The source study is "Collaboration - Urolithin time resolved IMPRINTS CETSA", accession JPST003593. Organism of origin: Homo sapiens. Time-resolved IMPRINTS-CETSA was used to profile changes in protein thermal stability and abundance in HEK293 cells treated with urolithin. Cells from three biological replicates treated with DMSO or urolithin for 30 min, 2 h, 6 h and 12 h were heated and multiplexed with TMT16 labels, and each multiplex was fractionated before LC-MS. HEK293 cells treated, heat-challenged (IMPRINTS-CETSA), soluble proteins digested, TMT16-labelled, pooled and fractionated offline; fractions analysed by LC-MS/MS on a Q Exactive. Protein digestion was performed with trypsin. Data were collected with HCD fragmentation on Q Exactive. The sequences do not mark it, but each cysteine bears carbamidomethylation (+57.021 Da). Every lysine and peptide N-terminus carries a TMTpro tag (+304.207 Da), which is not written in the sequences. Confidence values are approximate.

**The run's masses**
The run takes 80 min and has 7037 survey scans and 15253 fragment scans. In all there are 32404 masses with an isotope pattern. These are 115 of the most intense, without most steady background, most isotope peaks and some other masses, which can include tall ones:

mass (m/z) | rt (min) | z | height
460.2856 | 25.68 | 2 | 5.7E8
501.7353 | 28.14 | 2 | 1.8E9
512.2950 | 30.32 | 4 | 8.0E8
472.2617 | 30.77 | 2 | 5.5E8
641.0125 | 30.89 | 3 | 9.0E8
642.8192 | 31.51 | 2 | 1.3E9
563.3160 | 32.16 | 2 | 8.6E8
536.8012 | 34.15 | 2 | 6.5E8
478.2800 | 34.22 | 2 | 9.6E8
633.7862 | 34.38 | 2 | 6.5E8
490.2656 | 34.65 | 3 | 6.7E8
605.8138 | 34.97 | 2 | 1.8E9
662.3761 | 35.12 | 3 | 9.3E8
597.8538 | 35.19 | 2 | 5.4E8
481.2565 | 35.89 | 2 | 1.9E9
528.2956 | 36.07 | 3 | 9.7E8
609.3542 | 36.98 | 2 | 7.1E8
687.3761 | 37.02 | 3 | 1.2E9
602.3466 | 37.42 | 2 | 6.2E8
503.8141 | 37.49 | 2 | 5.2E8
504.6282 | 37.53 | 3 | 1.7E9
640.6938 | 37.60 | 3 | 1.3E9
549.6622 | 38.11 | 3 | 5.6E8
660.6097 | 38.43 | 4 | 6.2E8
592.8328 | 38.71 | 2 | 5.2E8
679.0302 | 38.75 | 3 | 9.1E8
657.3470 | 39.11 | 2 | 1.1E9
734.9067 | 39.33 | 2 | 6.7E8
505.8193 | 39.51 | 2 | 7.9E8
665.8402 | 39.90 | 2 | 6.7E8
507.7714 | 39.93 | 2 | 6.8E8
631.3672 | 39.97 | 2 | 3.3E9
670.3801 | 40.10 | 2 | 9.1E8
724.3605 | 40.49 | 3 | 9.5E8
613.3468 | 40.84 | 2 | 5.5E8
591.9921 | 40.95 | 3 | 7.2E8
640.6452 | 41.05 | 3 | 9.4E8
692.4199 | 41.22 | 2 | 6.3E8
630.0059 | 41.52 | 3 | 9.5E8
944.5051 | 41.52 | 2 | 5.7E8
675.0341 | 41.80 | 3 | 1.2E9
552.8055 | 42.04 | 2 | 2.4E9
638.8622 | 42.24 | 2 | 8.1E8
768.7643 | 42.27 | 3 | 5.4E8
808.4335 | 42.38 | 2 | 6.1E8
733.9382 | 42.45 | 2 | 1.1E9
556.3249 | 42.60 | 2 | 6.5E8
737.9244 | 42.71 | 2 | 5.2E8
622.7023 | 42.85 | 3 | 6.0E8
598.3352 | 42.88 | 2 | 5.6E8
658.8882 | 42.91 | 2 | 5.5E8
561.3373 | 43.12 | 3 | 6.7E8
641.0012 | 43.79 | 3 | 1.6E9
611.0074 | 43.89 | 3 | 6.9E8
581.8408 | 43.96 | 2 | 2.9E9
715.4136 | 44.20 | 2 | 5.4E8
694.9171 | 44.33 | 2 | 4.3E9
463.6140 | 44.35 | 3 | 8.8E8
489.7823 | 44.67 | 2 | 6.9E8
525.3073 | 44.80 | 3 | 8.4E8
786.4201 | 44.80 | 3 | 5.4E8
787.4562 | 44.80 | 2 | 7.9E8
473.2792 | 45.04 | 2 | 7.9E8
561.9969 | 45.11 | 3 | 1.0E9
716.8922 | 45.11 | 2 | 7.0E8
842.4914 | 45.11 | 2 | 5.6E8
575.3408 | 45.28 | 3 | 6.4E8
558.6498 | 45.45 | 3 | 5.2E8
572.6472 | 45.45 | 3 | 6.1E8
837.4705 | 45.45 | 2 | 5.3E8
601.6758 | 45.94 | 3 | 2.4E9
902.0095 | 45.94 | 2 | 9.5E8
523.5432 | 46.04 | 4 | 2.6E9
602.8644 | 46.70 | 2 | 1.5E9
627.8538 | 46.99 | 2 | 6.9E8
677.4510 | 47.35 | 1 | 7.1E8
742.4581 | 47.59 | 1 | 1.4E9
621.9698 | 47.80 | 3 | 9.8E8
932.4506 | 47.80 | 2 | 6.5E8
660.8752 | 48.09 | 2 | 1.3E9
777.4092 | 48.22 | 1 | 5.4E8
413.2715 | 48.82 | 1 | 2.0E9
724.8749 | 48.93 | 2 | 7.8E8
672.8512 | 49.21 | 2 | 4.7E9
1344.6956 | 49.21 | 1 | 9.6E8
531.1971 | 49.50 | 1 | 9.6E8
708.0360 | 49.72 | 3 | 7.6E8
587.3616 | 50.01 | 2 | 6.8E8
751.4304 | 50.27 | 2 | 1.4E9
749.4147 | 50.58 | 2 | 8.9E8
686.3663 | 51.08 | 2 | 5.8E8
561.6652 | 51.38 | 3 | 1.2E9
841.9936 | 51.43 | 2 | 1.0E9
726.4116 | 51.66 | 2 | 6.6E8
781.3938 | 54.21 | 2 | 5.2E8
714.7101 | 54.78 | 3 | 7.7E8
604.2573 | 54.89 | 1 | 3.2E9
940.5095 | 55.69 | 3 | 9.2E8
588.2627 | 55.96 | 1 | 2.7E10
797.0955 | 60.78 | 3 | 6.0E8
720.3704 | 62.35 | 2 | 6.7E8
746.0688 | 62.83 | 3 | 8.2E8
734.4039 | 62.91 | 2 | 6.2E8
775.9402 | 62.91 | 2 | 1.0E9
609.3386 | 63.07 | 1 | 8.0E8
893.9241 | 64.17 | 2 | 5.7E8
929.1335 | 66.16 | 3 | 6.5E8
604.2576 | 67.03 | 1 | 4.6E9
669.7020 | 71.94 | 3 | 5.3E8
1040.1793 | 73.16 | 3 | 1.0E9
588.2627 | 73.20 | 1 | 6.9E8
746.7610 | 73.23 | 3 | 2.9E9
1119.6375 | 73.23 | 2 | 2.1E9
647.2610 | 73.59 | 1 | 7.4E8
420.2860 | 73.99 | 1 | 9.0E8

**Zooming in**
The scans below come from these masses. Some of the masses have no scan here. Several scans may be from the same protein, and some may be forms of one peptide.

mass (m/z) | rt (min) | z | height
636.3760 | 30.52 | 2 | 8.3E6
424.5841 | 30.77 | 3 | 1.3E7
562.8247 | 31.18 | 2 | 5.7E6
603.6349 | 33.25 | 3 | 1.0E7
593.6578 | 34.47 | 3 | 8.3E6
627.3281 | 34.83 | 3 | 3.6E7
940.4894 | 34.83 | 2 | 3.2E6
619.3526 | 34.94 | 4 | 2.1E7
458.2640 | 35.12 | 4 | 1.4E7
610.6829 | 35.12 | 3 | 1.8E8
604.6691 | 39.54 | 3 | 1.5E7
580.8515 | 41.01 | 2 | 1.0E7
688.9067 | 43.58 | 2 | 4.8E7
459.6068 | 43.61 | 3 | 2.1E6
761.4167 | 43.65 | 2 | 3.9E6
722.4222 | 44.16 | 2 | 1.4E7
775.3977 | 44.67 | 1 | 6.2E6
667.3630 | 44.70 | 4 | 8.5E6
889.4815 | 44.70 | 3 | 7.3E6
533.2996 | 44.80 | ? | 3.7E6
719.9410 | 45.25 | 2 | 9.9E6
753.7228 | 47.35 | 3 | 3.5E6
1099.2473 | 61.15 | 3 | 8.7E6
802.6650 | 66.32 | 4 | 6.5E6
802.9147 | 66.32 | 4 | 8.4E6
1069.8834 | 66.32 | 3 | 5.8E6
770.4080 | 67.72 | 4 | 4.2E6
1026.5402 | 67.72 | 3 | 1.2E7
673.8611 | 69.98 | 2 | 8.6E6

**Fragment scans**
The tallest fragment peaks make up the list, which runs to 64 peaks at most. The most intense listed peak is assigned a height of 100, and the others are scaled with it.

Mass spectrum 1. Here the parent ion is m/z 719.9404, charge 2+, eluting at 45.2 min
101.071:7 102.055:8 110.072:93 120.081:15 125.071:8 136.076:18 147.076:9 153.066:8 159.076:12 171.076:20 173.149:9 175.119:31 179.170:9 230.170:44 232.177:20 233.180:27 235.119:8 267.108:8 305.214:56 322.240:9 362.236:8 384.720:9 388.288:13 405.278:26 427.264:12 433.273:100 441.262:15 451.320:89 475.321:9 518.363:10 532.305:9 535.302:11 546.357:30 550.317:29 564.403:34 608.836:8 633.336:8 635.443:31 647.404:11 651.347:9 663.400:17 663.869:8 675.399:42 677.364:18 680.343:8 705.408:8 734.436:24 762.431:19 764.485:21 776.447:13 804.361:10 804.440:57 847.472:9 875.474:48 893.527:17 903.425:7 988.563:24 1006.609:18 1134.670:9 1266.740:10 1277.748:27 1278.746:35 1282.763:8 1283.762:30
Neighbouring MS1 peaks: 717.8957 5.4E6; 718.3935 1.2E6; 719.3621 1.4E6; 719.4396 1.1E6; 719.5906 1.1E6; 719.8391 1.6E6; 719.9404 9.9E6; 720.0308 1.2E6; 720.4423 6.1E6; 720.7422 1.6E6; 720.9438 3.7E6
Sequence: QLEEALK
Probability: 0.99
From: Guanosine-3',5'-bis(diphosphate) 3'-pyrophosphohydrolase MESH1 (HDDC3, Q8N4P3) (or a close relative)
Peaks accounted for:
b1+: 433.273
y1+: 451.320
b4+: 804.440
cleaved tag: 305.214
b5+: 875.474
b3+: 675.399
y2+: 564.403
y3+: 635.443
b2+: 546.357
a1+: 405.278
b6+: 988.563
y4+: 764.485
y6+: 1006.609
y5+: 893.527
a4+: 776.447
a3+: 647.404
a2+: 518.363
E immonium: 102.055
Q immonium: 101.071

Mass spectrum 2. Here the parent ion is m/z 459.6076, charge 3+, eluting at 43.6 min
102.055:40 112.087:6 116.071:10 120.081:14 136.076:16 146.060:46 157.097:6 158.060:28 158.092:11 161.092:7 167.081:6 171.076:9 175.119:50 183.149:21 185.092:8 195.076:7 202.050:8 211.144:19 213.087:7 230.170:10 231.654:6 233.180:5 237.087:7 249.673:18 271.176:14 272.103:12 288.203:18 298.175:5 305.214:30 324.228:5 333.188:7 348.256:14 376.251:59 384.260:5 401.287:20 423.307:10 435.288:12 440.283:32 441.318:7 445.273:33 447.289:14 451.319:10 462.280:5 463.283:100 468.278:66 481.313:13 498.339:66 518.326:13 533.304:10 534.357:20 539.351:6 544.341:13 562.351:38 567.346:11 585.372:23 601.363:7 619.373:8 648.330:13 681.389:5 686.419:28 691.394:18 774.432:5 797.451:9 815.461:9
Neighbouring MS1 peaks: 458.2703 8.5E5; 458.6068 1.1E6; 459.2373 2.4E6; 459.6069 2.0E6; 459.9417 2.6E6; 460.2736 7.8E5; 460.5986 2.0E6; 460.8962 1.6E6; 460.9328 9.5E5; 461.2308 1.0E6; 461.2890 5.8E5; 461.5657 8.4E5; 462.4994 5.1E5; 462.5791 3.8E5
Sequence: ASVETSPLLR
Probability: 0.99
From: Diphosphomevalonate decarboxylase (MVD, P53602)
Peaks accounted for:
b2+: 463.283
y4+: 498.339
b1+: 376.251
y1+: 175.119
E immonium: 102.055
b3+: 562.351
b2-H2O+: 445.273
cleaved tag: 305.214
y6+: 686.419
y5+: 585.372
int PL-CO: 183.149
a3+: 534.357
y3+: 401.287
int PL: 211.144
y4++: 249.673
b4+: 691.394
y2+: 288.203
a1+: 348.256
y2-NH3+: 271.176
y4-NH3+: 481.313
b3-H2O+: 544.341
a2+: 435.288
y1-NH3+: 158.092
y7+: 815.461
y7-H2O+: 797.451
int SP: 185.092
int SP-H2O: 167.081
int SP-CO: 157.097
R-NH3 immonium: 112.087
int SPL: 298.175
y3-NH3+: 384.260
int PLL: 324.228
b5-H2O+: 774.432

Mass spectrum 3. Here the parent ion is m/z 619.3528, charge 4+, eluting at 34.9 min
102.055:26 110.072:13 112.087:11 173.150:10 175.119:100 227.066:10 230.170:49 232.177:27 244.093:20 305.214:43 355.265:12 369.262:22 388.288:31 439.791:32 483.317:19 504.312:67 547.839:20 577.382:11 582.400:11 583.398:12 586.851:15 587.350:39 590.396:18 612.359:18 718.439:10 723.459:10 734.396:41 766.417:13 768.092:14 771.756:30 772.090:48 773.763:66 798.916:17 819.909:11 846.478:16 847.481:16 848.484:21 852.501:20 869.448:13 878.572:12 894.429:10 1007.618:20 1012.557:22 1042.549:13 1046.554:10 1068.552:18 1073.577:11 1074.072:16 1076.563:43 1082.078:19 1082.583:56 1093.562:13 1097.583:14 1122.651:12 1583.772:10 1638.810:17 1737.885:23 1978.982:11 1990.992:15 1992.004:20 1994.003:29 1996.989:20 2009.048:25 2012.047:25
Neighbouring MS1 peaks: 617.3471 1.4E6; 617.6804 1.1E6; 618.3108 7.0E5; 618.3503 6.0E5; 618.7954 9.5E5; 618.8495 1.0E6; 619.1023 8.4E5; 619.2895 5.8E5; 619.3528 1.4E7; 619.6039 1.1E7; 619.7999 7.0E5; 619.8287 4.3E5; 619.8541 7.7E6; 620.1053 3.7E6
Sequence: KVEEEEDESALKR
Probability: 0.99
From: DNA replication licensing factor MCM6 (MCM6, Q14566)
Peaks accounted for:
y1+: 175.119
y6++: 504.312
cleaved tag: 305.214
b7++: 734.396
y5++: 439.791
E immonium: 102.055
y12+: 1737.885
b1++: 369.262
y6+: 1007.618
b4++: 547.839
b3++: 483.317
b5++: 612.359
y2-NH3+: 590.396
y11+: 1638.810
b8++: 798.916
y12++: 869.448
y5+: 878.572
y7+: 1122.651
R-NH3 immonium: 112.087
y11++: 819.909

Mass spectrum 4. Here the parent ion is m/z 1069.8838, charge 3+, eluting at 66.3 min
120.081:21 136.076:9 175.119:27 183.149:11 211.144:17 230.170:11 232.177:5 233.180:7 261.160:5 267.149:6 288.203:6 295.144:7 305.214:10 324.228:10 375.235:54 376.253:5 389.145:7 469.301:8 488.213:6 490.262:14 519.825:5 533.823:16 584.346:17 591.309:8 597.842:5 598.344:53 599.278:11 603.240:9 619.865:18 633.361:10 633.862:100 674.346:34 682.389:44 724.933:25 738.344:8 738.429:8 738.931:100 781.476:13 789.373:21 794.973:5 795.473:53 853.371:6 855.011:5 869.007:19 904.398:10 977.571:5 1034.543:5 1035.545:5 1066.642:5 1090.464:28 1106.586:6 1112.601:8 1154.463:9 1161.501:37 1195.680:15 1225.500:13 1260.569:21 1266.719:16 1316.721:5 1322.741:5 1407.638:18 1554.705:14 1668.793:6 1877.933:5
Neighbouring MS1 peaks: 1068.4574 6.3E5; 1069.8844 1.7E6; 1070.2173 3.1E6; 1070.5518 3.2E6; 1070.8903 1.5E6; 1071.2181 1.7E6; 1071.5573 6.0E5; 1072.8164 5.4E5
Sequence: AKEEEAPLLFFVAGEDDM(ox)TDSLR
Probability: 0.99
From: Nucleoredoxin (NXN, Q6DKJ4)
Peaks accounted for:
b6++: 633.862
b8++: 738.931
y3+: 375.235
b9++: 795.473
b5++: 598.344
b7++: 682.389
y11-CH4SO+: 1161.501
y6-CH4SO+: 674.346
y10-CH4SO+: 1090.464
y1+: 175.119
F immonium: 120.081
y7-CH4SO+: 789.373
y12-CH4SO+: 1260.569
b10++: 869.007
y13-CH4SO+: 1407.638
int PL: 211.144
b4++: 533.823
b6+: 1266.719
b5+: 1195.680
y4+: 490.262
y14-CH4SO+: 1554.705
y11+: 1225.500
int PL-CO: 183.149
y8-CH4SO+: 904.398
int PLL: 324.228
cleaved tag: 305.214
y10+: 1154.463
b3++: 469.301
y5+: 591.309
y6+: 738.344
int FF: 295.144
y7+: 853.371
int FF-CO: 267.149
y2+: 288.203
b1+: 376.253
y17-CH4SO+: 1877.933
b4+: 1066.642
int LF: 261.160

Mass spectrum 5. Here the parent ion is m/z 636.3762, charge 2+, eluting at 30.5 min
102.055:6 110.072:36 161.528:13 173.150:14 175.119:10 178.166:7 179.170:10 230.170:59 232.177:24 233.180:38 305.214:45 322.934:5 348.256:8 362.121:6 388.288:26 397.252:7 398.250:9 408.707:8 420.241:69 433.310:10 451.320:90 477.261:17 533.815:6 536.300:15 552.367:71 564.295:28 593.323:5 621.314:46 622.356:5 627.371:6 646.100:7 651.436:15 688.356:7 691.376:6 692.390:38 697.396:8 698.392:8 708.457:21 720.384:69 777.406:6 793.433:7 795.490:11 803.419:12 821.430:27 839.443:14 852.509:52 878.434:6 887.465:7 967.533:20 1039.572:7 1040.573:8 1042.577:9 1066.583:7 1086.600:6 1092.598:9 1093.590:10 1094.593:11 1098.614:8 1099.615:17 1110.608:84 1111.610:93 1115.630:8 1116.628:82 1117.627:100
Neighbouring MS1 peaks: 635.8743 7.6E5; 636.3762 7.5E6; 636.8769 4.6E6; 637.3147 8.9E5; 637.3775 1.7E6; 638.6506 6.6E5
Sequence: DGSGVTK
Probability: 0.99
From: DNA replication licensing factor MCM6 (MCM6, Q14566)
Peaks accounted for:
y1+: 451.320
y2+: 552.367
b1+: 420.241
b5+: 720.384
y6+: 852.509
b4+: 621.314
cleaved tag: 305.214
a5+: 692.390
b3+: 564.295
b6+: 821.430
y4+: 708.457
b2+: 477.261
a3+: 536.300
y3+: 651.436
b6-H2O+: 803.419
y5+: 795.490
y1-H2O+: 433.310
y5++: 398.250
a6+: 793.433
parent-H2O++: 627.371
a4+: 593.323

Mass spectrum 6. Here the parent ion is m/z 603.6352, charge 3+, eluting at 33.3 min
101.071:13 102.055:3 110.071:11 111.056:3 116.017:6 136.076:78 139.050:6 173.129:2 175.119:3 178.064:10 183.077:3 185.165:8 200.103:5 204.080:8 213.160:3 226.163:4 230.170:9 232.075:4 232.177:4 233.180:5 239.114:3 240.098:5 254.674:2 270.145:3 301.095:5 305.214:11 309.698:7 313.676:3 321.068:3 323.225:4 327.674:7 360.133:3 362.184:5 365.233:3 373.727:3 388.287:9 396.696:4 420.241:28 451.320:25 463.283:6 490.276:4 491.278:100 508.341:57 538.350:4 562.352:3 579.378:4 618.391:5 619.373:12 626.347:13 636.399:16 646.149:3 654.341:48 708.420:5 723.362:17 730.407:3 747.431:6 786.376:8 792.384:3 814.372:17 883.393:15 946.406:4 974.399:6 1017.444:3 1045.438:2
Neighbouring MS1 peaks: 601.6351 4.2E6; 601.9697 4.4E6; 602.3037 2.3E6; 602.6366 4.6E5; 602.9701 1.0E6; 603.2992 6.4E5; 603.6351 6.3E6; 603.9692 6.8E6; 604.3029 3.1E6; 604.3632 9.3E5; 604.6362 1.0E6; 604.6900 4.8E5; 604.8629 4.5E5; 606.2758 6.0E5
Sequence: DAYCCAQQGK
Probability: 0.99
From: DNA polymerase epsilon subunit 4 (POLE4, Q9NR33)
Peaks accounted for:
b2+: 491.278
Y immonium: 136.076
y2+: 508.341
b3+: 654.341
b1+: 420.241
y1+: 451.320
b4+: 814.372
y3+: 636.399
a3+: 626.347
Q immonium: 101.071
y3-NH3+: 619.373
cleaved tag: 305.214
a4+: 786.376
int CA-CO: 204.080
b5+: 974.399
y4-NH3+: 747.431
a2+: 463.283
int AQ: 200.103
y3-H2O+: 618.391
y1++: 226.163
a5+: 946.406
int CA: 232.075
int CAQ: 360.133
int CC: 321.068
a6+: 1017.444
b6+: 1045.438
y2++: 254.674

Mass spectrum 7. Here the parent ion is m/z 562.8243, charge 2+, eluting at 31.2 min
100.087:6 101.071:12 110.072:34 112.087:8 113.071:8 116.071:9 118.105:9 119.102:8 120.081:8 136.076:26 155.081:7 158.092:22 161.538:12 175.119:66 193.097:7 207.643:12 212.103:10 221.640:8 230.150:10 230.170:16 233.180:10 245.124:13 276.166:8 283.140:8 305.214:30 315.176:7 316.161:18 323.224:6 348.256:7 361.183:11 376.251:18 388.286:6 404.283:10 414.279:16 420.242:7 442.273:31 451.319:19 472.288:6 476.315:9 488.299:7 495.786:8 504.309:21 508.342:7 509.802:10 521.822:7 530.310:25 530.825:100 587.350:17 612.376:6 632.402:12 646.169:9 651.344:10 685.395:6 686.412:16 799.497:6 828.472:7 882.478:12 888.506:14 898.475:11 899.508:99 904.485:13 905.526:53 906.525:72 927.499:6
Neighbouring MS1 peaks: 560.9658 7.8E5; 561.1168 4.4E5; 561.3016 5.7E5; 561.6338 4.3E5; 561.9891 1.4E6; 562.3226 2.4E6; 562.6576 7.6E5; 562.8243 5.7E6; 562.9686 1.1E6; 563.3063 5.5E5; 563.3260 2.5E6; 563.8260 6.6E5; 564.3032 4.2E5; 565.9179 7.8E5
Sequence: AQM(ox)VLSR
Probability: 0.90
From: Protein scribble homolog (SCRIB, Q14160)
Peaks accounted for:
parent-CH4SO++: 530.825
y1+: 175.119
cleaved tag: 305.214
y1-NH3+: 158.092
b2+: 504.309
b1+: 376.251
b3-CH4SO+: 587.350
b4-CH4SO+: 686.412
y2-NH3+: 245.124
Q immonium: 101.071
b3+: 651.344
a2+: 476.315
R-NH3 immonium: 112.087
a1+: 348.256
y6-CH4SO+: 685.395
b5-CH4SO+: 799.497

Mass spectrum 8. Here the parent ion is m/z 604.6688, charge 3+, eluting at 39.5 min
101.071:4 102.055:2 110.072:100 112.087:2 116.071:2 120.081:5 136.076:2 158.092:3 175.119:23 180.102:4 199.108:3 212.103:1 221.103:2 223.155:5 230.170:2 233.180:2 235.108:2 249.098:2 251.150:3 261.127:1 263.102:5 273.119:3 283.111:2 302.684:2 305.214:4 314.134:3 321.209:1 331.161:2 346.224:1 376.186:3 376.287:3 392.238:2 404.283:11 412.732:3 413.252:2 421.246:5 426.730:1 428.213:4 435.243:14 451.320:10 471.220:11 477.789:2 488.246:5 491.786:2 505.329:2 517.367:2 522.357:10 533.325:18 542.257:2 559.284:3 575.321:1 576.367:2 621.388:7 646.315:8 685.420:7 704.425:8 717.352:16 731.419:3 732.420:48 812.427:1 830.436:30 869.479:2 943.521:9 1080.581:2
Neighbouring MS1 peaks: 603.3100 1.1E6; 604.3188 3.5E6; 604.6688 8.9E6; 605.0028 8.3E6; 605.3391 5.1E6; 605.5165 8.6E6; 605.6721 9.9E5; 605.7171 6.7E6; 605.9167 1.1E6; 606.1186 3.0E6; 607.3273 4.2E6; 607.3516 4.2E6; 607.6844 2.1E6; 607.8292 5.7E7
Sequence: VEAQHILASAPTDR
Probability: 0.99
From: Pyrroline-5-carboxylate reductase 3 (PYCR3, Q53H96)
Peaks accounted for:
H immonium: 110.072
b4+: 732.420
y8+: 830.436
y1+: 175.119
b2+: 533.325
y7+: 717.352
b5++: 435.243
b1+: 404.283
y4-NH3+: 471.220
y9+: 943.521
y6+: 646.315
a4+: 704.425
int HI-CO: 223.155
y4+: 488.246
Q immonium: 101.071
cleaved tag: 305.214
y5+: 559.284
a1+: 376.287
y1-NH3+: 158.092
int PTD: 314.134
int HI: 251.150
int PT: 199.108
y2-NH3+: 273.119
y10+: 1080.581
a3+: 576.367
b5+: 869.479
a2+: 505.329
b6++: 491.786
R-NH3 immonium: 112.087
y5-NH3+: 542.257
E immonium: 102.055
y8-H2O+: 812.427
b5-NH3++: 426.730

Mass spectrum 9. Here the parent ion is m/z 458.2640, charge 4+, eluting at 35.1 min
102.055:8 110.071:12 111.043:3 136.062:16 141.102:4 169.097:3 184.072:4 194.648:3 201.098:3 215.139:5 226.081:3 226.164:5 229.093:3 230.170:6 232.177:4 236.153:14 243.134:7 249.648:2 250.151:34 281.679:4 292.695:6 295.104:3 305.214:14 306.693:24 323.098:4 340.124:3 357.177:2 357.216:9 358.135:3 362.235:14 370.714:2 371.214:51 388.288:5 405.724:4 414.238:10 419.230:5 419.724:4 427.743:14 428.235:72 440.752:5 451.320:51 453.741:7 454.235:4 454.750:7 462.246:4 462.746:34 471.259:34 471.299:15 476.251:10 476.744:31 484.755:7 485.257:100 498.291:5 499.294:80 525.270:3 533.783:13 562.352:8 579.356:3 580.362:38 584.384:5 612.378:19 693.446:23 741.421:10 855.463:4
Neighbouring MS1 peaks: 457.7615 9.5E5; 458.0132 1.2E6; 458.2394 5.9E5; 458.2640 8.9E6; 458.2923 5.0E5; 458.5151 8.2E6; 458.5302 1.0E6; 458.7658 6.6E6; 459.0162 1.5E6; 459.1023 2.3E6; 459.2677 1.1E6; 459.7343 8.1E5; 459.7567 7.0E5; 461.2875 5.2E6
Sequence: GHLENNPALEK
Probability: 0.99
From: Large ribosomal subunit protein uL10 (RPLP0, P05388) (or a close relative)
Peaks accounted for:
b6++: 485.257
b2+: 499.294
b5++: 428.235
y1+: 451.320
b4++: 371.214
y2+: 580.362
b2++: 250.151
b6-NH3++: 476.744
b3++: 306.693
y3+: 693.446
b3+: 612.378
a2+: 471.299
b1+: 362.235
cleaved tag: 305.214
b7++: 533.783
H immonium: 110.071
b6-H2O++: 476.251
b4+: 741.421
E immonium: 102.055
y2-H2O+: 562.352
int LE: 243.134
int LE-CO: 215.139
b5-H2O++: 419.230
a3+: 584.384
y1++: 226.164
int PA-CO: 141.102
b5-NH3++: 419.724
b5+: 855.463
y2-H2O++: 281.679
b7-NH3++: 525.270
int ENN-H2O: 340.124
int NN: 229.093
int PA: 169.097
int ENN: 358.135
int NN-CO: 201.098
int LEN: 357.177

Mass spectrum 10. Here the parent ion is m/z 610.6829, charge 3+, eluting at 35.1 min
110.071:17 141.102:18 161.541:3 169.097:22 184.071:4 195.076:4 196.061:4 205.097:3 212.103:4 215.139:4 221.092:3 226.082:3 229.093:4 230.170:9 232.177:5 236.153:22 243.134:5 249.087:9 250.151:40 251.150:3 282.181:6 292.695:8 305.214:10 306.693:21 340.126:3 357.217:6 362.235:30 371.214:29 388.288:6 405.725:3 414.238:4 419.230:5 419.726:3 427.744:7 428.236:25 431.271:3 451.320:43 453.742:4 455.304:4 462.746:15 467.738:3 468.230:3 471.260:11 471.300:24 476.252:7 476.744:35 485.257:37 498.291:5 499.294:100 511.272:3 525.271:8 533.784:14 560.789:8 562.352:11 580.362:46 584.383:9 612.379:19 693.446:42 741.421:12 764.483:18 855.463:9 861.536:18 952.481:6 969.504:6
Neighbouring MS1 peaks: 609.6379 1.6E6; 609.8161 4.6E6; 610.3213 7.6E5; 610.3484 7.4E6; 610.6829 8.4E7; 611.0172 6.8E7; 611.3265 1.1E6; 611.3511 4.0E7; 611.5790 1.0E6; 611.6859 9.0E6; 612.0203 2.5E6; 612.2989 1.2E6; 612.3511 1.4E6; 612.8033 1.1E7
The same neutral mass as scan 9, in a different charge state and at about the same time. Recurring here: that scan's b4++, b5+, b5++, b6++, b7++, y1+, y2+ and y3+.
Sequence: GHLENNPALEK
Probability: 0.99
From: Large ribosomal subunit protein uL10 (RPLP0, P05388) (or a close relative)
Peaks accounted for:
b2+: 499.294
y2+: 580.362
y1+: 451.320
y3+: 693.446
b2++: 250.151
b6++: 485.257
b6-NH3++: 476.744
b1+: 362.235
b4++: 371.214
b5++: 428.236
a2+: 471.300
int PA: 169.097
b3++: 306.693
b3+: 612.379
y4+: 764.483
int PA-CO: 141.102
y5+: 861.536
H immonium: 110.071
b7++: 533.784
b4+: 741.421
y2-H2O+: 562.352
cleaved tag: 305.214
b5+: 855.463
a3+: 584.383
b8-NH3++: 560.789
b7-NH3++: 525.271
b6-H2O++: 476.252
b6+: 969.504
b6-NH3+: 952.481
int PAL: 282.181
b5-H2O++: 419.230
int LE: 243.134
int NN: 229.093
int LE-CO: 215.139
int NP: 212.103
int HL: 251.150
y5++: 431.271
b5-NH3++: 419.726

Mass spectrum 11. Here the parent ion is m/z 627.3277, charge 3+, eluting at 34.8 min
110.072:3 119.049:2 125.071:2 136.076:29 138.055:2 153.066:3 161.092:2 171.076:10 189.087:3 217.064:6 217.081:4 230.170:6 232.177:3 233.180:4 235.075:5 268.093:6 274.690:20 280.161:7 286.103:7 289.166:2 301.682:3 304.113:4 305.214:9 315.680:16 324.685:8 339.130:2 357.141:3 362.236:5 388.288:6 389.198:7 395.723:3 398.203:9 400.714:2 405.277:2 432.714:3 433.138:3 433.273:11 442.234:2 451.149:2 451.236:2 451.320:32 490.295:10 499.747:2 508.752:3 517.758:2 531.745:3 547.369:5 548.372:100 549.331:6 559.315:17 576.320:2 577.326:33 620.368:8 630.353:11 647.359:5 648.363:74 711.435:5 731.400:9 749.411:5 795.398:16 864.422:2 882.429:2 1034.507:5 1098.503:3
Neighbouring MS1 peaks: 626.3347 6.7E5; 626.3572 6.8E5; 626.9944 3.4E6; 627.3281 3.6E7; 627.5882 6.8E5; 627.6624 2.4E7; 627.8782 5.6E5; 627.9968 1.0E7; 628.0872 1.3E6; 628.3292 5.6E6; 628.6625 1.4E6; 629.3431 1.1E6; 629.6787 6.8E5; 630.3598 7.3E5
Sequence: GAGSAM(ox)STDAYPK
Probability: 0.99
From: Synaptosomal-associated protein 29 (SNAP29, O95721)
Peaks accounted for:
y2+: 548.372
b5+: 648.363
b4+: 577.326
y1+: 451.320
Y immonium: 136.076
y2++: 274.690
b4-H2O+: 559.315
b6+: 795.398
b5-H2O+: 630.353
b2+: 433.273
b3+: 490.295
int ST-H2O: 171.076
b6-CH4SO+: 731.400
cleaved tag: 305.214
a5+: 620.368
int STD-H2O: 286.103
int M(ox)S-H2O: 217.064
a4+: 549.331
y3+: 711.435
b9-CH4SO+: 1034.507
b1+: 362.236
int M(ox)S: 235.075
int STD: 304.113
int TD: 217.081
int ST: 189.087
b9+: 1098.503
int M(ox)STD: 451.149
a2+: 405.277
b7+: 882.429
b7-H2O+: 864.422
int ST-CO: 161.092

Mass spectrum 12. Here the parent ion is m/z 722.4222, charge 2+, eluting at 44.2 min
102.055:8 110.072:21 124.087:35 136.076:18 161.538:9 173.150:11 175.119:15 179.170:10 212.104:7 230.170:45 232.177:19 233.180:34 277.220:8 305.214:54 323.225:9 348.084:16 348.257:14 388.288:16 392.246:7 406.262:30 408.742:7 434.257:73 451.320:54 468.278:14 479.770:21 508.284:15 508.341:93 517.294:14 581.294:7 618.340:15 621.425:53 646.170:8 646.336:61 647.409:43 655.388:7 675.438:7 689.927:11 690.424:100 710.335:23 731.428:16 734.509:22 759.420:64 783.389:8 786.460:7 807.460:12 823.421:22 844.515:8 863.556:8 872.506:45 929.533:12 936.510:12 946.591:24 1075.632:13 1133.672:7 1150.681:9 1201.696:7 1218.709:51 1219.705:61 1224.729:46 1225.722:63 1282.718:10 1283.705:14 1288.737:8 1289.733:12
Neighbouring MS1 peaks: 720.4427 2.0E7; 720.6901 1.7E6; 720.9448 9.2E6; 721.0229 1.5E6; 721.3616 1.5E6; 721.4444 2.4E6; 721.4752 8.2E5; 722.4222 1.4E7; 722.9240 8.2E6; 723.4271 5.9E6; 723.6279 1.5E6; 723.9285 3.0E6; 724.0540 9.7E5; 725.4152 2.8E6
Sequence: EM(ox)ELLGK
Probability: 0.99
From: Autophagy-related protein 16-1 (ATG16L1, Q676U5)
Peaks accounted for:
parent-CH4SO++: 690.424
y2+: 508.341
b1+: 434.257
b4-CH4SO+: 759.420
b3-CH4SO+: 646.336
cleaved tag: 305.214
y1+: 451.320
y3+: 621.425
b5-CH4SO+: 872.506
a1+: 406.262
y6-CH4SO+: 946.591
b3+: 710.335
b4+: 823.421
y4+: 734.509
b2-CH4SO+: 517.294
b5+: 936.510
y5+: 863.556
E immonium: 102.055
b2+: 581.294

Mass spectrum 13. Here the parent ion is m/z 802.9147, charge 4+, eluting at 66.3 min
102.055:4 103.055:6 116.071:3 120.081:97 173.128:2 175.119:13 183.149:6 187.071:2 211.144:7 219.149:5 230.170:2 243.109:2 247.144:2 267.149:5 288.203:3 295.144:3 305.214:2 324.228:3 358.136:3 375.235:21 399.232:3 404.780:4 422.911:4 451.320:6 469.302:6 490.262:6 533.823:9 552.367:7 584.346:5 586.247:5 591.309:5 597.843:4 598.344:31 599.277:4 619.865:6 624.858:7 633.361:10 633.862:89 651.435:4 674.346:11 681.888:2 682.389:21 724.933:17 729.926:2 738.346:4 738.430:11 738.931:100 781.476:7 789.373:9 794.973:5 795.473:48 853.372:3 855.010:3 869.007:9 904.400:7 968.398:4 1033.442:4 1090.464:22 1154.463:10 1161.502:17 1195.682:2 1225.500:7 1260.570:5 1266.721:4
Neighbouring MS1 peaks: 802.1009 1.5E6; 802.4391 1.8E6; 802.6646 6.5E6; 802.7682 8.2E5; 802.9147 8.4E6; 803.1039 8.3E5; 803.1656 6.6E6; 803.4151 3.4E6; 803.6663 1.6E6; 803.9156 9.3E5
Sequence: AKEEEAPLLFFVAGEDDM(ox)TDSLR at M+1
Probability: 0.99
From: Nucleoredoxin (NXN, Q6DKJ4)
Peaks accounted for:
b8++: 738.931
F immonium: 120.081
b6++: 633.862
b9++: 795.473
b5++: 598.344
y10-CH4SO+: 1090.464
y3+: 375.235
b7++: 682.389
y11-CH4SO+: 1161.502
y1+: 175.119
y6-CH4SO+: 674.346
y10+: 1154.463
b4++: 533.823
b10++: 869.007
y7-CH4SO+: 789.373
y11+: 1225.500
y8-CH4SO+: 904.400
b6-H2O++: 624.858
int PL: 211.144
b3++: 469.302
y4+: 490.262
int PL-CO: 183.149
int FV-CO: 219.149
int FF-CO: 267.149
y5+: 591.309
y12-CH4SO+: 1260.570
y9-CH4SO+: 1033.442
y8+: 968.398
b2++: 404.780
y6+: 738.346
b6+: 1266.721
E immonium: 102.055
int FF: 295.144
int PLL: 324.228
y2+: 288.203
y7+: 853.372
int GE: 187.071
int FV: 247.144
b5+: 1195.682
cleaved tag: 305.214
b8-H2O++: 729.926

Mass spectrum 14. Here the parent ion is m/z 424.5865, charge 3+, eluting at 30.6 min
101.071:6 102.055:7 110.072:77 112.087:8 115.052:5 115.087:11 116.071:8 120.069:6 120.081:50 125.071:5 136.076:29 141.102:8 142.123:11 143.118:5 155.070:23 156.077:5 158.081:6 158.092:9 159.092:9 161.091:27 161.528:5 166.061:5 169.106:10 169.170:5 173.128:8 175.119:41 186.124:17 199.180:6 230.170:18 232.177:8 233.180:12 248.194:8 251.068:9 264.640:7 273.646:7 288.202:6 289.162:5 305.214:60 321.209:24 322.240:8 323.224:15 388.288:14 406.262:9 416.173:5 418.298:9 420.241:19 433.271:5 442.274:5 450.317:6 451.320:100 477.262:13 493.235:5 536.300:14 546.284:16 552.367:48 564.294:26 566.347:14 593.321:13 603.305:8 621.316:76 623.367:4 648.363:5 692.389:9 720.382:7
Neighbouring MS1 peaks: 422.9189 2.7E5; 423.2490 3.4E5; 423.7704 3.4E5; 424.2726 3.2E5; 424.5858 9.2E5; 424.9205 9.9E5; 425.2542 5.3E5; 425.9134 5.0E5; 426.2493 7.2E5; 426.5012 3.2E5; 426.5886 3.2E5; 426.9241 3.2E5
The same neutral mass as scan 5, at another charge and at about the same time. The peaks in common include scan 5's b1+, b2+, b3+, b4+, b5+, y1+ and y2+.
Sequence: DGSGVTK
Probability: 0.98
From: DNA replication licensing factor MCM6 (MCM6, Q14566)
Peaks accounted for:
y1+: 451.320
b4+: 621.316
cleaved tag: 305.214
y2+: 552.367
b3+: 564.294
b1+: 420.241
b3-H2O+: 546.284
a3+: 536.300
b2+: 477.262
a4+: 593.321
a5+: 692.389
b4-H2O+: 603.305
b5+: 720.382

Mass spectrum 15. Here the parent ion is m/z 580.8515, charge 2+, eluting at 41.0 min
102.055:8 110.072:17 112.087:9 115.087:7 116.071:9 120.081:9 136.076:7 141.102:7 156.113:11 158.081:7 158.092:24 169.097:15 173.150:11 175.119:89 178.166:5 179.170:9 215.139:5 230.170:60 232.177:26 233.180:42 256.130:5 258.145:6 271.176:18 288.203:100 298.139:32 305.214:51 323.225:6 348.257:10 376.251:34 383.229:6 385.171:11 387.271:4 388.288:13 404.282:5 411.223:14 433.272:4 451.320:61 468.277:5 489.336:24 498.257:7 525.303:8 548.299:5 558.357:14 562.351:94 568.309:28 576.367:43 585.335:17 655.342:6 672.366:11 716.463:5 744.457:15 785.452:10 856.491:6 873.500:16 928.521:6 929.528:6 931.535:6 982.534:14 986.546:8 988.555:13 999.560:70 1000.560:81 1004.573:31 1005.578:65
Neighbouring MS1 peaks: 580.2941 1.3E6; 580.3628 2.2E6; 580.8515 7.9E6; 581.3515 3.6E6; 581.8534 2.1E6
Sequence: ALSPAELR
Probability: 0.99
From: Protein scribble homolog (SCRIB, Q14160)
Peaks accounted for:
y2+: 288.203
y1+: 175.119
cleaved tag: 305.214
b3+: 576.367
b1+: 376.251
int PAE: 298.139
y5-NH3+: 568.309
b2+: 489.336
y1-NH3+: 158.092
y2-NH3+: 271.176
y5+: 585.335
b6+: 873.500
b5+: 744.457
int PAEL: 411.223
b3-H2O+: 558.357
y6+: 672.366
int SPAE: 385.171
y7+: 785.452
a1+: 348.257
R-NH3 immonium: 112.087
E immonium: 102.055
y6-NH3+: 655.342
a5+: 716.463
int SPA: 256.130

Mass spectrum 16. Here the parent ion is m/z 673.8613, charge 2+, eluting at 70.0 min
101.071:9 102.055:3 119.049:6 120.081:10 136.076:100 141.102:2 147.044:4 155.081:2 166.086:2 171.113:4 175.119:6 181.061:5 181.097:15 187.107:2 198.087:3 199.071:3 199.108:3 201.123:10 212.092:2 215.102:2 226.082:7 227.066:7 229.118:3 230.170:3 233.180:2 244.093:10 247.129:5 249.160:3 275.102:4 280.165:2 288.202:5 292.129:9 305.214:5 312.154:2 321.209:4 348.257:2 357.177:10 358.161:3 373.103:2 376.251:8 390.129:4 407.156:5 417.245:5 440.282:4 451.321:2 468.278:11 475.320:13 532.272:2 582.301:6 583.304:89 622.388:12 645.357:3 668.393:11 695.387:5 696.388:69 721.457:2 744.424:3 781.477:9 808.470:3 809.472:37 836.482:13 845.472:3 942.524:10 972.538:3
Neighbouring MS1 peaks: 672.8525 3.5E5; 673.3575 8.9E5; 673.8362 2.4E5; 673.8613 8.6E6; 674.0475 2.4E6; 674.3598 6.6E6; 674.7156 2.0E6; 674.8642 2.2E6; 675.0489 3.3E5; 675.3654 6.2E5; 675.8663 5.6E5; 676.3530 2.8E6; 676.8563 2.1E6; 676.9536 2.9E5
Sequence: YDLLYQDI
Probability: 0.95
From: Thioredoxin-like protein 4B (TXNL4B, Q9NX01)
Peaks accounted for:
Y immonium: 136.076
b2+: 583.304
b3+: 696.388
b4+: 809.472
b1+: 468.278
a3+: 668.393
int QD: 244.093
y3-H2O+: 357.177
a4+: 781.477
int YQ: 292.129
Q immonium: 101.071
y2+: 247.129
cleaved tag: 305.214
int YQD: 407.156
a1+: 440.282
y2-H2O+: 229.118
b5+: 972.538
y3-NH3+: 358.161
Likely interfering peptide: AVFVDLEPTVIDEIR (3+), giving y1+ 175.119, y2+ 288.202, y3+ 417.245, b2+ 475.320, y4+ 532.272, b3+ 622.388, y5+ 645.357, b4+ 721.457, y6+ 744.424, b5+ 836.482, y7+ 845.472, y8+ 942.524

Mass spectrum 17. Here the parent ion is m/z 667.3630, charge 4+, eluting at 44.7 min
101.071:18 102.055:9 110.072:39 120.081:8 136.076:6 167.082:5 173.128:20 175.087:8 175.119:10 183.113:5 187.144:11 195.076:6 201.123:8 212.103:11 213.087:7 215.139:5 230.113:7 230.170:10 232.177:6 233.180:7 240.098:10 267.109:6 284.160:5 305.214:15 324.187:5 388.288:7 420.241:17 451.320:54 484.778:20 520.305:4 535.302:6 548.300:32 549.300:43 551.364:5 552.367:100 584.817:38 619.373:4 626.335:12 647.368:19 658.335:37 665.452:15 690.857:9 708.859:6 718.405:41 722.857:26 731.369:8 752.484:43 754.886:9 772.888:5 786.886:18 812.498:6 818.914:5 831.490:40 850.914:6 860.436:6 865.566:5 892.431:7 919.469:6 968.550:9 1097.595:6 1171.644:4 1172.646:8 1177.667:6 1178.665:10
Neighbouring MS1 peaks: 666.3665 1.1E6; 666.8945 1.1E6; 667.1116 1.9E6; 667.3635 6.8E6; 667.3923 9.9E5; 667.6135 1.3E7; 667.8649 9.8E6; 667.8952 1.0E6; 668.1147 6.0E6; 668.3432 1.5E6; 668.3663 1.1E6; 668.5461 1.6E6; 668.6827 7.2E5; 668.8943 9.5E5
Sequence: DQVAIHEAM(ox)EQQTISITK
Probability: 0.99
From: DNA replication licensing factor MCM6 (MCM6, Q14566)
Peaks accounted for:
y2+: 552.367
y1+: 451.320
b7++: 549.300
y4+: 752.484
b4+: 718.405
b5+: 831.490
H immonium: 110.072
b8++: 584.817
b9++: 658.335
b2+: 548.300
b10++: 722.857
int IS-CO: 173.128
b6++: 484.778
b3+: 647.368
Q immonium: 101.071
b11++: 786.886
b1+: 420.241
y3+: 665.452
cleaved tag: 305.214
int TI-CO: 187.144
int QT-H2O: 212.103
b6+: 968.550
E immonium: 102.055
int IS: 201.123
int QT: 230.113
b13-H2O++: 892.431
int HE: 267.109
b12++: 850.914
b7+: 1097.595
y5+: 865.566
int TI: 215.139
int IS-H2O: 183.113
a3+: 619.373
a2+: 520.305

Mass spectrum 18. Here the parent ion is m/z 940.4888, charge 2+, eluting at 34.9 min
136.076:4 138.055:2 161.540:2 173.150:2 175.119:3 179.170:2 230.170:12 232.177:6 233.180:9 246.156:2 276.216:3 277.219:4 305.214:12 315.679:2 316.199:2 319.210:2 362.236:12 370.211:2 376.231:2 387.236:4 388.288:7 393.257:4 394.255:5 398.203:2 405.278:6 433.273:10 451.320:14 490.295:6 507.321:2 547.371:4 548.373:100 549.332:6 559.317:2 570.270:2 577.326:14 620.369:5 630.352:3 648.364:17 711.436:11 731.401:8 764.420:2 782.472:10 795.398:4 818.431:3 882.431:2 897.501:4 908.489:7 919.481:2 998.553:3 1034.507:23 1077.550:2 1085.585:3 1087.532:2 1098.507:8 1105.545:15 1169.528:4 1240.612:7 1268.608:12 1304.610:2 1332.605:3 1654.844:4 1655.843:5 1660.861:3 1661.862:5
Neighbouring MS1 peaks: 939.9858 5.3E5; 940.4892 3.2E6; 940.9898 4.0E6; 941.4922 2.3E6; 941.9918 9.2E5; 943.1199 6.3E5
Same neutral mass as scan 11, at another charge and at about the same time. Shared peaks include scan 11's b4+, b5+, b6+, b7+, b9+, y1+, y2+ and y3+.
Sequence: GAGSAM(ox)STDAYPK
Probability: 0.99
From: Synaptosomal-associated protein 29 (SNAP29, O95721)
Peaks accounted for:
y2+: 548.373
b9-CH4SO+: 1034.507
b5+: 648.364
b10-CH4SO+: 1105.545
y1+: 451.320
b4+: 577.326
b1+: 362.236
cleaved tag: 305.214
b11-CH4SO+: 1268.608
y3+: 711.436
b2+: 433.273
y4+: 782.472
b9+: 1098.507
b6-CH4SO+: 731.401
parent-CH4SO++: 908.489
a4+: 549.332
b3+: 490.295
a2+: 405.278
a5+: 620.369
Y immonium: 136.076
b6+: 795.398
y5+: 897.501
b11+: 1332.605
b7-CH4SO+: 818.431
y6+: 998.553
b5-H2O+: 630.352
y7+: 1085.585
b8-CH4SO+: 919.481
a11+: 1304.610
b4-H2O+: 559.317
b7+: 882.431

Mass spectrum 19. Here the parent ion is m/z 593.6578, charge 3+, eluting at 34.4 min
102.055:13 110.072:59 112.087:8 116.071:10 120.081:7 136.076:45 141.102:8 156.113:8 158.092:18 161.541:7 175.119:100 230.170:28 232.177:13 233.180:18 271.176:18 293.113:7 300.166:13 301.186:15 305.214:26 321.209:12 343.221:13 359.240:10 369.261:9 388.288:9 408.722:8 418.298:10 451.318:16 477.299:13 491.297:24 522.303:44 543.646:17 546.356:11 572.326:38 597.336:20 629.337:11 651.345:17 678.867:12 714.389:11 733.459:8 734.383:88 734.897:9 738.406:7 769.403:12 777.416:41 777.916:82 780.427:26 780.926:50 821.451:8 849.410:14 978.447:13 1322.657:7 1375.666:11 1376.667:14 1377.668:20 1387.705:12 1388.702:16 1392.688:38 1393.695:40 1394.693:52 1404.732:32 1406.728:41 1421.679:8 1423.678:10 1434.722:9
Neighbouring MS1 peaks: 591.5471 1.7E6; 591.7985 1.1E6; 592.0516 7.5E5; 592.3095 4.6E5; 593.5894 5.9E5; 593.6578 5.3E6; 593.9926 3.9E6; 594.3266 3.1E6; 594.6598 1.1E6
Sequence: KEDM(ox)EYALR
Probability: 0.99
From: Serine/arginine-rich splicing factor 9 (SRSF9, Q13242)
Peaks accounted for:
y1+: 175.119
y6-CH4SO+: 734.383
Y immonium: 136.076
y4+: 522.303
parent-CH4SO+++: 572.326
cleaved tag: 305.214
b3++: 491.297
y1-NH3+: 158.092
y2-NH3+: 271.176
y5+: 651.345
y7-CH4SO+: 849.410
E immonium: 102.055
y8-CH4SO+: 978.447
b5++: 629.337
y3+: 359.240
b1++: 369.261
R-NH3 immonium: 112.087

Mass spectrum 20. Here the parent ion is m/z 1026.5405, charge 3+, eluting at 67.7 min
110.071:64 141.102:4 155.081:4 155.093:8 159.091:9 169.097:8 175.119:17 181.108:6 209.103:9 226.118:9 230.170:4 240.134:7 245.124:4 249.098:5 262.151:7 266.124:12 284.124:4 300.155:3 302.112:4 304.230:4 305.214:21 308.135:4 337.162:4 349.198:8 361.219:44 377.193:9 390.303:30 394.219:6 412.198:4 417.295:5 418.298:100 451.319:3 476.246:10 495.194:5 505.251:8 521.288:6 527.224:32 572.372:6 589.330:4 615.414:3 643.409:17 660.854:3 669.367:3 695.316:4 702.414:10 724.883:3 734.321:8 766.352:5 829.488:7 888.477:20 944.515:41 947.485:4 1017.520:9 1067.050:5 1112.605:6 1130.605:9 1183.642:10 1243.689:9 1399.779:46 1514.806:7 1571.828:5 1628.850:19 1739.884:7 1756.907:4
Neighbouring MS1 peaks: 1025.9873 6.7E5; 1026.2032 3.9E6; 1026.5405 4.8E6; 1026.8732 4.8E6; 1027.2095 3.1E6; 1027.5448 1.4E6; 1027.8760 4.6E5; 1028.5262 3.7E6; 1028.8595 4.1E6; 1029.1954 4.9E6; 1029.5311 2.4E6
Sequence: LPGAWDPAAHQGGN(deam)GVLLEGELIDVSR at M+1
Probability: 0.90
From: Arpin (ARPIN, Q7Z6K5)
Peaks accounted for:
b1+: 418.298
H immonium: 110.071
y13+: 1399.779
y3+: 361.219
b6+: 944.515
int PGAWD: 527.224
a1+: 390.303
cleaved tag: 305.214
y8+: 888.477
y16+: 1628.850
b4+: 643.409
y1+: 175.119
int HQ: 266.124
b9+: 1183.642
y4+: 476.246
y6+: 702.414
y11+: 1243.689
W immonium: 159.091
y9+: 1017.520
int PAAH: 377.193
y10+: 1130.605
int AH: 209.103
int PGA: 226.118
int PAAHQ: 505.251
int PA: 169.097
b5+: 829.488
y2+: 262.151
y14+: 1514.806
int PAA: 240.134
y17-NH3+: 1739.884
b3+: 572.372
int AH-CO: 181.108
b8+: 1112.605
y15+: 1571.828
y21++: 1067.050
int PA-CO: 141.102
int WD: 302.112
y18++: 947.485
y5+: 589.330
y2-NH3+: 245.124
int PGAW: 412.198
int DPA: 284.124
int AHQ: 337.162
y17+: 1756.907
int PG: 155.081
b11++: 724.883
a4+: 615.414
int LEG: 300.155
b10++: 660.854

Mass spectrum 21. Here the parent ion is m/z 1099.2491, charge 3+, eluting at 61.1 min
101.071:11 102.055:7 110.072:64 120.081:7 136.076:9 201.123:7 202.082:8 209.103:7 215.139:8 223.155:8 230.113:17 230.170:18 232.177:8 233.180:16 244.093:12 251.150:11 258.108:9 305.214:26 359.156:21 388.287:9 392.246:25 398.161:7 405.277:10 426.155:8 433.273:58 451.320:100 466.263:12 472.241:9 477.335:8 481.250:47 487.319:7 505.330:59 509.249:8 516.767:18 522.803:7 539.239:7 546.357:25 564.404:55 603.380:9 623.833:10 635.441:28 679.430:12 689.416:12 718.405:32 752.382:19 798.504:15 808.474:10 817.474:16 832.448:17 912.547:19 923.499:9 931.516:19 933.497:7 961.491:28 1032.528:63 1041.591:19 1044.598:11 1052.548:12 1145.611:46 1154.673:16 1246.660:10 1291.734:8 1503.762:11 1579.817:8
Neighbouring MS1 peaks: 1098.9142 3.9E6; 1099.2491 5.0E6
Sequence: unidentified

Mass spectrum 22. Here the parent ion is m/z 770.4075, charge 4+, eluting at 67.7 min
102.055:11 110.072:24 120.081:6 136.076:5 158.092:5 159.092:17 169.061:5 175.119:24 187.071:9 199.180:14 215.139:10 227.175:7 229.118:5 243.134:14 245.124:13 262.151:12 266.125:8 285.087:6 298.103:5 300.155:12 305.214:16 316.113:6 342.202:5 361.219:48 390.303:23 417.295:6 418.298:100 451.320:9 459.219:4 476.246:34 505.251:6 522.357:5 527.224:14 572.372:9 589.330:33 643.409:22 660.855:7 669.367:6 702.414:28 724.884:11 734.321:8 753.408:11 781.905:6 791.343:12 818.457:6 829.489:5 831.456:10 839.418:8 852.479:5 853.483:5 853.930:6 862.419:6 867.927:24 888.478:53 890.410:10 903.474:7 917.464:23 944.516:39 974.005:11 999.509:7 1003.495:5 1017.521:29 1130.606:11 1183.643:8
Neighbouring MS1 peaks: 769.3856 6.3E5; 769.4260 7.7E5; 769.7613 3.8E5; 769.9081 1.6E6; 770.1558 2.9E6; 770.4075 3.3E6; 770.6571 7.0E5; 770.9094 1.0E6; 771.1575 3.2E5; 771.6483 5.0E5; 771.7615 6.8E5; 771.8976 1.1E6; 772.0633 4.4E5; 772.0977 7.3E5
Sequence: LPGAWDPAAHQGGN(deam)GVLLEGELIDVSR at M+2
Probability: 0.90
From: Arpin (ARPIN, Q7Z6K5)
Peaks accounted for:
b1+: 418.298
y8+: 888.478
y3+: 361.219
b6+: 944.516
y4+: 476.246
y5+: 589.330
y9+: 1017.521
y6+: 702.414
b15++: 867.927
y1+: 175.119
H immonium: 110.072
a1+: 390.303
b16++: 917.464
b4+: 643.409
W immonium: 159.092
cleaved tag: 305.214
int PGAWD: 527.224
int LL-CO: 199.180
int LE: 243.134
y2-NH3+: 245.124
y2+: 262.151
int LEG: 300.155
E immonium: 102.055
y10+: 1130.606
b11++: 724.884
b17++: 974.005
int LE-CO: 215.139
y7+: 831.456
int EG: 187.071
b3+: 572.372
b9+: 1183.643
b14++: 839.418
int HQ: 266.125
y9-H2O+: 999.509
b10++: 660.855
int LL: 227.175
int PAAHQ: 505.251
int EGE: 316.113
b13++: 781.905
y1-NH3+: 158.092
b5+: 829.489
int ID: 229.118
int LID: 342.202
int EGE-H2O: 298.103
int EG-H2O: 169.061
y4-NH3+: 459.219

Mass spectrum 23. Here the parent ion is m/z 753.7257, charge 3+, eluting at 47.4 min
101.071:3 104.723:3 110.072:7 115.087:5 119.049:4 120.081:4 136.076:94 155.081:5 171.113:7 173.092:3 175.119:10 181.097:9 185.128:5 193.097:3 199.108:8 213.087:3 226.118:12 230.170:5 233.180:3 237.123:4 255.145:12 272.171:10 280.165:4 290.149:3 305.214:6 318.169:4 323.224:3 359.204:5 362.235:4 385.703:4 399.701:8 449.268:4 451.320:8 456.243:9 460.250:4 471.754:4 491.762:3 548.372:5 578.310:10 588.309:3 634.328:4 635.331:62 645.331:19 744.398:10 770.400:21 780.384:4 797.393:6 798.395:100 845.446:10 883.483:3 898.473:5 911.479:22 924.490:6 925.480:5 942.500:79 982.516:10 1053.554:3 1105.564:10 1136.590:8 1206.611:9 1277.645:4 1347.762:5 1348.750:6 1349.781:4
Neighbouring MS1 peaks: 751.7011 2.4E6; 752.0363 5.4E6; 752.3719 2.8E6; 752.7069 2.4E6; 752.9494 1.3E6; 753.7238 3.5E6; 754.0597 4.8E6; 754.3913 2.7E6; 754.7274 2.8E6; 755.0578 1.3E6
Sequence: GSEGYLAATYPTVGQTSPR
Probability: 0.99
From: Neurofibromin (NF1, P21359)
Peaks accounted for:
b5+: 798.395
Y immonium: 136.076
y9+: 942.500
b4+: 635.331
b6+: 911.479
a5+: 770.400
y6+: 645.331
y2-NH3+: 255.145
y10+: 1105.564
y8+: 845.446
b7+: 982.516
b3+: 578.310
y7+: 744.398
y2+: 272.171
y1+: 175.119
int PT-H2O: 181.097
y11+: 1206.611
int PT: 199.108
b9-H2O+: 1136.590
int PT-CO: 171.113
y9-H2O+: 924.490
cleaved tag: 305.214
y9-NH3+: 925.480
int AT-H2O: 155.081
int LA: 185.128
y3+: 359.204
b1+: 362.235
y12+: 1277.645
b2+: 449.268
b5-H2O+: 780.384
y9++: 471.754
y4+: 460.250
a6+: 883.483
int AT: 173.092
b8+: 1053.554
Q immonium: 101.071
y5+: 588.309

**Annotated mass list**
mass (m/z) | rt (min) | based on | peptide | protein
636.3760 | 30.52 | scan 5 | DGSGVTK | MCM6
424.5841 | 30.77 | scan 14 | DGSGVTK | MCM6
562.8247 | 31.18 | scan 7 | AQM(ox)VLSR | SCRIB
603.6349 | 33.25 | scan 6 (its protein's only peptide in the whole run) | DAYCCAQQGK | POLE4 (rests on one peptide)
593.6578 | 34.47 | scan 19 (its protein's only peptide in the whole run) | KEDM(ox)EYALR | SRSF9 (rests on one peptide)
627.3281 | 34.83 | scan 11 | GAGSAM(ox)STDAYPK | SNAP29
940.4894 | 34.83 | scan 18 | GAGSAM(ox)STDAYPK | SNAP29
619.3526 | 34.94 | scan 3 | KVEEEEDESALKR | MCM6
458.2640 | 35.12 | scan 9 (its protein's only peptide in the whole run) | GHLENNPALEK | RPLP0 (or a close relative) (rests on one peptide)
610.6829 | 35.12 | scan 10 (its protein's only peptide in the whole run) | GHLENNPALEK | RPLP0 (or a close relative) (rests on one peptide)
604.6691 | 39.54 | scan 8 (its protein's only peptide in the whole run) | VEAQHILASAPTDR | PYCR3 (rests on one peptide)
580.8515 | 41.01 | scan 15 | ALSPAELR | SCRIB
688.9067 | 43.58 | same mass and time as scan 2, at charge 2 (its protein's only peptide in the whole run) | ASVETSPLLR | MVD (rests on one peptide)
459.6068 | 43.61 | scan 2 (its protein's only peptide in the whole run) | ASVETSPLLR | MVD (rests on one peptide)
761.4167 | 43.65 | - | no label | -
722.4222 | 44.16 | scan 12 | EM(ox)ELLGK | ATG16L1
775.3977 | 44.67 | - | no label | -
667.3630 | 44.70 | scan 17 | DQVAIHEAM(ox)EQQTISITK | MCM6
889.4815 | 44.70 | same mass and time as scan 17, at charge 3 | DQVAIHEAM(ox)EQQTISITK | MCM6
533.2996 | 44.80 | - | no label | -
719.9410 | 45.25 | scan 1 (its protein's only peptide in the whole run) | QLEEALK | HDDC3 (or a close relative) (rests on one peptide)
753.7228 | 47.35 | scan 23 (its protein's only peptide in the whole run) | GSEGYLAATYPTVGQTSPR | NF1 (rests on one peptide)
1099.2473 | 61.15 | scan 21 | no label | -
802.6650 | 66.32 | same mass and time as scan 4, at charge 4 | AKEEEAPLLFFVAGEDDM(ox)TDSLR | NXN
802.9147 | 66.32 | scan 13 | AKEEEAPLLFFVAGEDDM(ox)TDSLR at M+1 | NXN
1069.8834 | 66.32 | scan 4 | AKEEEAPLLFFVAGEDDM(ox)TDSLR | NXN
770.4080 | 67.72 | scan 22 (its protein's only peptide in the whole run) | LPGAWDPAAHQGGN(deam)GVLLEGELIDVSR at M+2 | ARPIN (rests on one peptide)
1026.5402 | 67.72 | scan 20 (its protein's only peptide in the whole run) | LPGAWDPAAHQGGN(deam)GVLLEGELIDVSR at M+1 | ARPIN (rests on one peptide)
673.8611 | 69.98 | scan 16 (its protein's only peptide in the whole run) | YDLLYQDI | TXNL4B (rests on one peptide)

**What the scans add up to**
- Scans 3, 5, 14 and 17: 3 peptides of DNA replication licensing factor MCM6 (MCM6, Q14566). These scans cover residues 469-486, 605-611 and 733-745 of its 821 residues.
- Scans 7 and 15: 2 peptides of Protein scribble homolog (SCRIB, Q14160). These scans cover residues 1484-1491 and 1516-1522 of its 1655 residues.